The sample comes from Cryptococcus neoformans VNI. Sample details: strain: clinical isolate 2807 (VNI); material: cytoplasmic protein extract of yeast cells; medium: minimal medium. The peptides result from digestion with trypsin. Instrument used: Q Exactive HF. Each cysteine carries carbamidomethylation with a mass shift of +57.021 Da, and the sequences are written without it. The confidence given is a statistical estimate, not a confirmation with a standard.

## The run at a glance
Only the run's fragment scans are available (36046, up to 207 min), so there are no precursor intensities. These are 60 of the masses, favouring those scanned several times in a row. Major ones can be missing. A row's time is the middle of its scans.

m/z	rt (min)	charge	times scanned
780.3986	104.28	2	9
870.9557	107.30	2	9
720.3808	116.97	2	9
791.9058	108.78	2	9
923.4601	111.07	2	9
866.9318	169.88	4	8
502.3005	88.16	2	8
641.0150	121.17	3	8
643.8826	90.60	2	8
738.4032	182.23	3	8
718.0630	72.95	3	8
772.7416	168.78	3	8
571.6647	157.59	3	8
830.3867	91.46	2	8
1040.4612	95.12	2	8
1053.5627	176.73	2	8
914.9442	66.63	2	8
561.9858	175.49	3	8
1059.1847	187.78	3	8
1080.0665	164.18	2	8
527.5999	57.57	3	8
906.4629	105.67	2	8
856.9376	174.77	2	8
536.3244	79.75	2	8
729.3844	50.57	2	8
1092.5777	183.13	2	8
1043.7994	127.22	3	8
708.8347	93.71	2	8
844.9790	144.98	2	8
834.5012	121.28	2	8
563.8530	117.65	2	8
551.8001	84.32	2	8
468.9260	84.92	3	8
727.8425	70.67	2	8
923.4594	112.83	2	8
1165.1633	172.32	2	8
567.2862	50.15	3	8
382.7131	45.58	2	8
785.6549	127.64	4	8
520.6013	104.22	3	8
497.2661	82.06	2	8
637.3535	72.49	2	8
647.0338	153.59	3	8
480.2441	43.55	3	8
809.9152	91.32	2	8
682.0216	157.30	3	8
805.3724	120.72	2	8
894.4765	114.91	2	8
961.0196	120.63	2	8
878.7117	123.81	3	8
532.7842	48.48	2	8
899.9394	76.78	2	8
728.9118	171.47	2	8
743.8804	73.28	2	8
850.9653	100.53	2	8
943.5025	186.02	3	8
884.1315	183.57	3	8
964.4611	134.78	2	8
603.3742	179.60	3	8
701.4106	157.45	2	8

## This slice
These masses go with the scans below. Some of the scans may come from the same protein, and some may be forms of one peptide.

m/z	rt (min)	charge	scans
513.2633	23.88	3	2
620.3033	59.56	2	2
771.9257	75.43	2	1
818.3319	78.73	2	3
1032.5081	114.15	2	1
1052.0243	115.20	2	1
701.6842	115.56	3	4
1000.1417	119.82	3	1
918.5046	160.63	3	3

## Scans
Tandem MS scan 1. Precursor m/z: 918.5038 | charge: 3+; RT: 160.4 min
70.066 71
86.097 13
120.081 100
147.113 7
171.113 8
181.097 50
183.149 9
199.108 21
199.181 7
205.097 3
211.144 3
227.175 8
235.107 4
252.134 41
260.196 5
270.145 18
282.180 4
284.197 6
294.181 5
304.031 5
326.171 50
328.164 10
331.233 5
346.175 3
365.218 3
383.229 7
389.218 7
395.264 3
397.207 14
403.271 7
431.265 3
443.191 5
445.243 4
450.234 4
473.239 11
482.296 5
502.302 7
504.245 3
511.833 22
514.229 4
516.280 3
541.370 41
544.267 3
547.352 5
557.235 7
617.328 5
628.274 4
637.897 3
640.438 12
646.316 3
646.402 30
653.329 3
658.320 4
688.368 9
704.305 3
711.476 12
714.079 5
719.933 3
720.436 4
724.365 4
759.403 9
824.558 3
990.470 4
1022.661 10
Potential peptides: {"ILGFADAACAPIDFPTAPTLAVPLALK": "almost certain, 99%"}
Peak labels: 147.11: y1+ | 260.20: y2+ | 331.23: y3+ | 541.37: y5+ | 640.44: y6+ | 711.48: y7+ | 824.56: y8+ | 1022.66: y10+ | 511.83: y10++ | 547.35: y11++ | 646.40: y13++ | 719.93: y14++ | 227.18: b2+ | 284.20: b3+ | 431.27: b4+ | 502.30: b5+ | 617.33: b6+ | 688.37: b7+ | 759.40: b8+ | 990.47: b10+ | 199.18: a2+ | 403.27: a4+ | 171.11: internal LG | 181.10: internal PT-H2O | 183.15: internal PI-CO | 199.11: internal PT | 205.10: internal GF | 211.14: internal PI | 252.13: internal PTA-H2O | 270.15: internal PTA | 282.18: internal API | 326.17: internal PID | 328.16: internal FPT-H2O | 346.18: internal FPT | 383.23: internal APTL | 389.22: internal LGFA | 395.26: internal PLAL | 397.21: internal APID | 473.24: internal PIDF | 482.30: internal PTLAV | 70.07: P immonium | 86.10: L/I immonium | 120.08: F immonium | 720.44: y14++ 13C

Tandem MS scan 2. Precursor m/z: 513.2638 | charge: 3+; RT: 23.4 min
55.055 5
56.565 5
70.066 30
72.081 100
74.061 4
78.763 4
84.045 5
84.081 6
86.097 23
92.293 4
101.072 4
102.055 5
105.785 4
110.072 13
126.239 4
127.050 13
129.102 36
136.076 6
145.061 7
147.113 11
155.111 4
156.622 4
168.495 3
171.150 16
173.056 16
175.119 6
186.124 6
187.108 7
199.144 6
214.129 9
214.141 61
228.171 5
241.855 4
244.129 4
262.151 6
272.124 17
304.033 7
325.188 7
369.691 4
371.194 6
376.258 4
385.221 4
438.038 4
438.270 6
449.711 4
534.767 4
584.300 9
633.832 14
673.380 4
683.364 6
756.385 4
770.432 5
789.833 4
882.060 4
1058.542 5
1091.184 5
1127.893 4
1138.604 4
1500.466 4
Potential peptides: {"GDVVVKEDEEYKK": "almost certain, 99%"}
Peak labels: 147.11: y1+ | 74.06: y1++ | 438.27: y3+ | 534.77: y8++ | 584.30: y9++ | 633.83: y10++ | 683.36: y11++ | 173.06: b2+ | 272.12: b3+ | 371.19: b4+ | 129.10: y1-H2O+ | 145.06: a2+ | 244.13: a3+ | 72.08: V immonium | 84.05: E-H2O immonium | 84.08: K-NH3 immonium | 102.06: E immonium | 136.08: Y immonium

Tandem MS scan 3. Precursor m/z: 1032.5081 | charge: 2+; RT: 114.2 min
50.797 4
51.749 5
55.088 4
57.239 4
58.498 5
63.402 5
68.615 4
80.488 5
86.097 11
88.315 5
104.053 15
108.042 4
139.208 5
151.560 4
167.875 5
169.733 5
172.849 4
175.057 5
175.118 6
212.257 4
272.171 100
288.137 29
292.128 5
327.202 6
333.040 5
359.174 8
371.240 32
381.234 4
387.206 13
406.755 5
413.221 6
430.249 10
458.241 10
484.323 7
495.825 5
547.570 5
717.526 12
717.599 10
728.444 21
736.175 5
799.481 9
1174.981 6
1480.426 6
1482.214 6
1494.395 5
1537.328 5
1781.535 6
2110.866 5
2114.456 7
Potential peptides: {"GVMVAGGMESMSQAPFLVPR": "highly likely, 90%"}
Peak labels: 175.12: y1+ | 272.17: y2+ | 371.24: y3+ | 484.32: y4+ | 728.44: y6+ | 799.48: y7+ | 288.14: b3+ | 387.21: b4+ | 458.24: b5+ | 430.25: a5+ | 359.17: internal MVAG | 86.10: L/I immonium | 104.05: M immonium

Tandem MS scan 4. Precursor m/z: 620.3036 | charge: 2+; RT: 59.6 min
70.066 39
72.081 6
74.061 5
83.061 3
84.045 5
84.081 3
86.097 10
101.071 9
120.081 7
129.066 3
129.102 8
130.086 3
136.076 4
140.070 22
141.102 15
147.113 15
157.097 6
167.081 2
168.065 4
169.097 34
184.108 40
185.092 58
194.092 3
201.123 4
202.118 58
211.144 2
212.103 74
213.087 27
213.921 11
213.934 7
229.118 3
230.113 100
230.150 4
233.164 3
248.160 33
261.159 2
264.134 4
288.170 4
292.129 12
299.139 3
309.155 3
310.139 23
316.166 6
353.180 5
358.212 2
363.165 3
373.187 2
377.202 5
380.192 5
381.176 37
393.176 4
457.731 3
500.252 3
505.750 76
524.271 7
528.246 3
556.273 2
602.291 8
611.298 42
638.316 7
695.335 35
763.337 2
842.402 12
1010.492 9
Potential peptides: {"QTPAFGNFETK": "almost certain, 99%"}
Peak labels: 147.11: y1+ | 248.16: y2+ | 377.20: y3+ | 524.27: y4+ | 638.32: y5+ | 695.34: y6+ | 842.40: y7+ | 1010.49: y9+ | 505.75: y9++ | 556.27: y10++ | 230.11: b2+ | 602.29: b6+ | 129.10: y1-H2O+ | 130.09: y1-NH3+ | 230.15: y2-H2O+ | 212.10: b2-H2O+ | 213.09: b2-NH3+ | 309.16: b3-H2O+ | 310.14: b3-NH3+ | 380.19: b4-H2O+ | 381.18: b4-NH3+ | 528.25: b5-NH3+ | 101.07: a1+ | 202.12: a2+ | 611.30: precursor-H2O++ | 141.10: internal PA-CO | 169.10: internal PA | 316.17: internal PAF | 373.19: internal PAFG | 70.07: P immonium | 74.06: T immonium | 84.05: E-H2O immonium | 84.08: K-NH3 immonium | 120.08: F immonium

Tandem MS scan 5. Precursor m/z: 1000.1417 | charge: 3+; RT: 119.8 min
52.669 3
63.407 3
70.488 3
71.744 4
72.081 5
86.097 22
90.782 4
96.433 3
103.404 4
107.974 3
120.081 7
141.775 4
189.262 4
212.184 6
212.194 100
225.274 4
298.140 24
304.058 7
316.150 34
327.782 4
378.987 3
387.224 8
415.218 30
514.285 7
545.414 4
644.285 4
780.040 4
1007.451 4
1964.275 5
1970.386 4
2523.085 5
Potential peptides: {"DSLVVDGLFDVYNKFPMGNCAEHTAAK": "about even, 60%"}
Peak labels: 316.15: b3+ | 415.22: b4+ | 514.29: b5+ | 298.14: b3-H2O+ | 387.22: a4+ | 72.08: V immonium | 86.10: L/I immonium | 120.08: F immonium

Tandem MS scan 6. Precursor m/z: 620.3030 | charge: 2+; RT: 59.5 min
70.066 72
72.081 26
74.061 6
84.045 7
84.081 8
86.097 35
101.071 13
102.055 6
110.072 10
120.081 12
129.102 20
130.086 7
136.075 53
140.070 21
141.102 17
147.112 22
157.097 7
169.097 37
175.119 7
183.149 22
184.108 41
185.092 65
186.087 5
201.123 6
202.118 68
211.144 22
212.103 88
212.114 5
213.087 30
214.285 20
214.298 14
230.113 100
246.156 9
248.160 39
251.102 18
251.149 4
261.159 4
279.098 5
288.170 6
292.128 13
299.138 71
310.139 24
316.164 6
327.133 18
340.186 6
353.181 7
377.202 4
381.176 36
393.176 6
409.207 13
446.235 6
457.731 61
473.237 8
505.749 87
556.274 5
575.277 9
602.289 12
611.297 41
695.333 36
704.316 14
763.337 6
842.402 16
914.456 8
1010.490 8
Same precursor as scan 4 and at about the same time. The peaks in common include scan 4's y1+, y2+, y3+, y6+, y7+, y9+, y9++ and y10++.
Potential peptides: {"QTPAFGNFETK": "almost certain, 99%"}
Peak labels: 147.11: y1+ | 248.16: y2+ | 377.20: y3+ | 695.33: y6+ | 842.40: y7+ | 1010.49: y9+ | 505.75: y9++ | 556.27: y10++ | 230.11: b2+ | 602.29: b6+ | 129.10: y1-H2O+ | 130.09: y1-NH3+ | 212.10: b2-H2O+ | 213.09: b2-NH3+ | 310.14: b3-NH3+ | 381.18: b4-NH3+ | 101.07: a1+ | 202.12: a2+ | 611.30: precursor-H2O++ | 141.10: internal PA-CO | 169.10: internal PA | 316.16: internal PAF | 70.07: P immonium | 74.06: T immonium | 84.05: E-H2O immonium | 84.08: K-NH3 immonium | 102.06: E immonium | 120.08: F immonium

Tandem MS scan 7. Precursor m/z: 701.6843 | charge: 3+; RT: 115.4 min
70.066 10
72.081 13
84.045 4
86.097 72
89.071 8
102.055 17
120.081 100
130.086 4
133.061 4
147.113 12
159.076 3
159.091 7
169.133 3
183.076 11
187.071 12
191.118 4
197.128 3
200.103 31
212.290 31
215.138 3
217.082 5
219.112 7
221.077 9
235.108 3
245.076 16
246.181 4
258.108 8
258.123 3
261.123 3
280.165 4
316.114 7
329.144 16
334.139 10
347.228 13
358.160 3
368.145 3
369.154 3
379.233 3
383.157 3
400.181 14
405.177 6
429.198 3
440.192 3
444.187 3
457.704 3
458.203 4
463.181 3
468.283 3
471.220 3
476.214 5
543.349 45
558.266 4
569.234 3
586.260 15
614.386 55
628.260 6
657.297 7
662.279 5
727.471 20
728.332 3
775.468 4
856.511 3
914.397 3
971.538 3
Potential peptides: {"AQEAWAADAFADEIAPVTVK": "almost certain, 99%"}
Peak labels: 147.11: y1+ | 246.18: y2+ | 347.23: y3+ | 543.35: y5+ | 614.39: y6+ | 727.47: y7+ | 856.51: y8+ | 971.54: y9+ | 200.10: b2+ | 329.14: b3+ | 400.18: b4+ | 586.26: b5+ | 657.30: b6+ | 728.33: b7+ | 914.40: b9+ | 130.09: y1-NH3+ | 215.14: y4-NH3++ | 183.08: b2-NH3+ | 383.16: b4-NH3+ | 569.23: b5-NH3+ | 558.27: a5+ | 159.08: internal AD-CO | 169.13: internal PV-CO | 187.07: internal AD | 191.12: internal AF-CO | 197.13: internal PV | 217.08: internal DE-CO | 219.11: internal AF | 245.08: internal DE | 258.11: internal QE | 258.12: internal AW | 316.11: internal ADE | 334.14: internal DAF | 358.16: internal DEI | 405.18: internal ADAF | 429.20: internal ADEI | 444.19: internal WAAD | 458.20: internal EAWA | 463.18: internal FADE | 70.07: P immonium | 72.08: V immonium | 84.05: E-H2O immonium | 86.10: L/I immonium | 102.06: E immonium | 120.08: F immonium | 159.09: W immonium

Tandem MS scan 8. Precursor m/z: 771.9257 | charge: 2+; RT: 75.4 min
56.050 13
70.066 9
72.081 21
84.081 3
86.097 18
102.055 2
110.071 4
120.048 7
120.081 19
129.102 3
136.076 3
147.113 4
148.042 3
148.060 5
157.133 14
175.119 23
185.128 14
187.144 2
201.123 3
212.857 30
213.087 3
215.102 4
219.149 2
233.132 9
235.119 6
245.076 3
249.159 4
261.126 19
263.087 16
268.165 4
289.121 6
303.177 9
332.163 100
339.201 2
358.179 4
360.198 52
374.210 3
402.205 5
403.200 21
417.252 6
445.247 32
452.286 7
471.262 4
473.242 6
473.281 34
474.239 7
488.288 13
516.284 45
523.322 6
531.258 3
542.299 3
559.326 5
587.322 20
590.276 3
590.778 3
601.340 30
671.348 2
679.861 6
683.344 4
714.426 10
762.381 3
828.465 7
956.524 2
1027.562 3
Potential peptides: {"AIM[Oxidation]LAAQNIQLGQR": "almost certain, 99%"}
Peak labels: 175.12: y1+ | 303.18: y2+ | 360.20: y3+ | 473.28: y4+ | 601.34: y5+ | 714.43: y6+ | 828.47: y7+ | 956.52: y8+ | 1027.56: y9+ | 679.86: y12++ | 185.13: b2+ | 332.16: b3+ | 445.25: b4+ | 516.28: b5+ | 587.32: b6+ | 671.35: y12-NH3++ | 268.17: b3-CH4SO+ | 452.29: b5-CH4SO+ | 523.32: b6-CH4SO+ | 157.13: a2+ | 417.25: a4+ | 488.29: a5+ | 559.33: a6+ | 233.13: internal IM[Oxidation]-CO | 261.13: internal IM[Oxidation] | 374.21: internal IM[Oxidation]L | 403.20: internal M[Oxidation]LAA | 86.10: L/I immonium

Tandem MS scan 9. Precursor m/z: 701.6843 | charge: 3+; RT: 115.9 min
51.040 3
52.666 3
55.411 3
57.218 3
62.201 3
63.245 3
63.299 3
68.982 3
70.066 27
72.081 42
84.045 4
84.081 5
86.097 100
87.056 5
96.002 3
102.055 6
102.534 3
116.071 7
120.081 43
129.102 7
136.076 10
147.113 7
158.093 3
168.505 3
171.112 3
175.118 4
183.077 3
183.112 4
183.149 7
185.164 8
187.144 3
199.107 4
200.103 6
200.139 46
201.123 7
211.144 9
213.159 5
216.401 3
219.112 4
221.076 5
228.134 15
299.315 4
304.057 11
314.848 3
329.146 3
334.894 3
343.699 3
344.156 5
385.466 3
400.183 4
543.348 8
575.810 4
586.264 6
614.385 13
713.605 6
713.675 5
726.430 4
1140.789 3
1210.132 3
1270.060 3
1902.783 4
The same precursor as scan 7. The peaks in common include scan 7's b2+, b3+, b4+, b5+, y1+, y5+ and y6+.
Potential peptides: {"AQEAWAADAFADEIAPVTVK": "highly likely, 90%"}
Peak labels: 147.11: y1+ | 543.35: y5+ | 614.39: y6+ | 200.10: b2+ | 329.15: b3+ | 400.18: b4+ | 586.26: b5+ | 129.10: y1-H2O+ | 183.08: b2-NH3+ | 183.11: internal VT-H2O | 201.12: internal VT | 219.11: internal AF | 70.07: P immonium | 72.08: V immonium | 84.05: E-H2O immonium | 84.08: K-NH3 immonium | 86.10: L/I immonium | 102.06: E immonium | 120.08: F immonium

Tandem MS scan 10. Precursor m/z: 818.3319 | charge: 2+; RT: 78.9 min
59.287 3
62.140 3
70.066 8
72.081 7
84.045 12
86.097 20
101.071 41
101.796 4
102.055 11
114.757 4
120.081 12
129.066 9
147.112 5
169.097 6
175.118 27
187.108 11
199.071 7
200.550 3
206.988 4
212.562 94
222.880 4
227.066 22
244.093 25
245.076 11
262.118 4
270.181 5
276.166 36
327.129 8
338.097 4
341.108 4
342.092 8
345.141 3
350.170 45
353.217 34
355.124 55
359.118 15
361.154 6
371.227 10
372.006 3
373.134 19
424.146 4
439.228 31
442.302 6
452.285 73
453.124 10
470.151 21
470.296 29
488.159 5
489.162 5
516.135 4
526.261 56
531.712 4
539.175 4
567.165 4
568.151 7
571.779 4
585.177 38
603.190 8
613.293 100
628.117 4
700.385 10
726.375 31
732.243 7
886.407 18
Potential peptides: {"EDQDDFCLSSYTR": "almost certain, 99%"}
Peak labels: 175.12: y1+ | 276.17: y2+ | 439.23: y3+ | 526.26: y4+ | 613.29: y5+ | 726.38: y6+ | 886.41: y7+ | 245.08: b2+ | 373.13: b3+ | 488.16: b4+ | 603.19: b5+ | 227.07: b2-H2O+ | 355.12: b3-H2O+ | 470.15: b4-H2O+ | 585.18: b5-H2O+ | 732.24: b6-H2O+ | 102.06: a1+ | 345.14: a3+ | 244.09: internal DQ | 359.12: internal DQD | 361.15: internal CLS | 84.05: E-H2O immonium | 86.10: L/I immonium | 101.07: Q immonium | 120.08: F immonium

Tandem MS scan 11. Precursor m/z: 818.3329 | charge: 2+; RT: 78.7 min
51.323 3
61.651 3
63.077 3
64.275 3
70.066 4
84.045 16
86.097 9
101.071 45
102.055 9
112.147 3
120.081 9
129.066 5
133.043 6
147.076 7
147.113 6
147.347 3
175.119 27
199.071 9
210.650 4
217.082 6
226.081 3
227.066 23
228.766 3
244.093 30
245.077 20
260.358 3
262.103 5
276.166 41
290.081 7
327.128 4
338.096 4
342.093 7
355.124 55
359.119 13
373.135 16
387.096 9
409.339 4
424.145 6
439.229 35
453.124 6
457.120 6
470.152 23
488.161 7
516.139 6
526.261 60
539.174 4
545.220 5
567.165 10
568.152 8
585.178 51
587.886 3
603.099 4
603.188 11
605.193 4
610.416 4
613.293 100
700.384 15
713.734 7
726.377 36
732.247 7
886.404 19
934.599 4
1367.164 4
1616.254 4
The same precursor as scan 10 and at about the same time. Shared peaks include that scan's b5+, y1+, y2+, y3+, y4+, y5+, y6+ and y7+.
Potential peptides: {"EDQDDFCLSSYTR": "almost certain, 99%"}
Peak labels: 175.12: y1+ | 276.17: y2+ | 439.23: y3+ | 526.26: y4+ | 613.29: y5+ | 726.38: y6+ | 886.40: y7+ | 245.08: b2+ | 373.14: b3+ | 488.16: b4+ | 603.19: b5+ | 227.07: b2-H2O+ | 355.12: b3-H2O+ | 470.15: b4-H2O+ | 585.18: b5-H2O+ | 732.25: b6-H2O+ | 102.06: a1+ | 217.08: a2+ | 244.09: internal DQ | 359.12: internal DQD | 84.05: E-H2O immonium | 86.10: L/I immonium | 101.07: Q immonium | 120.08: F immonium | 133.04: C(cam) immonium

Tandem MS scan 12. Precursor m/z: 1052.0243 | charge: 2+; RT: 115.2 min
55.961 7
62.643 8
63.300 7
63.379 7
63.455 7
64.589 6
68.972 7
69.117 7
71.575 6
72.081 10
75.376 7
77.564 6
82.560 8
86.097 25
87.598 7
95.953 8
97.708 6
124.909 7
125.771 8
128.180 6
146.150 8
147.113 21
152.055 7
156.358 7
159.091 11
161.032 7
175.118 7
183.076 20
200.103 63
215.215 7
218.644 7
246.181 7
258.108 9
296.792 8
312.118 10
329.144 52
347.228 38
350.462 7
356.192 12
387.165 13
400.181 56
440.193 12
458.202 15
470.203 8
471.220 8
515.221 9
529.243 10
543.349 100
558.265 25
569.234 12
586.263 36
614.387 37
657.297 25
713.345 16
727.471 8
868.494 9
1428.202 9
Same neutral mass as scan 7, in a different charge state and at about the same time. Shared peaks include scan 7's b5+, b6+, y1+, y2+, y3+, y5+, y6+ and y7+.
Potential peptides: {"AQEAWAADAFADEIAPVTVK": "almost certain, 99%"}
Peak labels: 147.11: y1+ | 246.18: y2+ | 347.23: y3+ | 543.35: y5+ | 614.39: y6+ | 727.47: y7+ | 200.10: b2+ | 329.14: b3+ | 400.18: b4+ | 586.26: b5+ | 657.30: b6+ | 183.08: b2-NH3+ | 312.12: b3-NH3+ | 569.23: b5-NH3+ | 558.27: a5+ | 258.11: internal QE | 387.17: internal EAW | 458.20: internal EAWA | 515.22: internal QEAW | 72.08: V immonium | 86.10: L/I immonium | 159.09: W immonium

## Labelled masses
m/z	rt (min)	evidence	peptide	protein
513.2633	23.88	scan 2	GDVVVKEDEEYKK	acetyl-CoA C-acetyltransferase (J9VME3)
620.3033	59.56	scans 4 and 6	QTPAFGNFETK	acetyl-CoA C-acetyltransferase (J9VME3)
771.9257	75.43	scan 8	AIM[Oxidation]LAAQNIQLGQR	acetyl-CoA C-acetyltransferase (J9VME3)
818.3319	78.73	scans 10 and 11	EDQDDFCLSSYTR	acetyl-CoA C-acetyltransferase (J9VME3)
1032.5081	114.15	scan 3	GVMVAGGMESMSQAPFLVPR	acetyl-CoA C-acetyltransferase (J9VME3)
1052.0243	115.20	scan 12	AQEAWAADAFADEIAPVTVK	acetyl-CoA C-acetyltransferase (J9VME3)
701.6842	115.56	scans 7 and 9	AQEAWAADAFADEIAPVTVK	acetyl-CoA C-acetyltransferase (J9VME3)
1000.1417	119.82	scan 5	DSLVVDGLFDVYNKFPMGNCAEHTAAK (uncertain)	acetyl-CoA C-acetyltransferase (J9VME3), if the peptide is right
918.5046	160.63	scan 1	ILGFADAACAPIDFPTAPTLAVPLALK	acetyl-CoA C-acetyltransferase (J9VME3)

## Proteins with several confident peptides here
- Scans 1, 2, 3, 4, 6, 7, 8, 9, 10, 11 and 12: 7 peptides of acetyl-CoA C-acetyltransferase (CNAG_02918, J9VME3). These scans cover residues 112-156, 189-221, 225-237 and 291-317 of its 406 residues. Scan 5 may belong here too.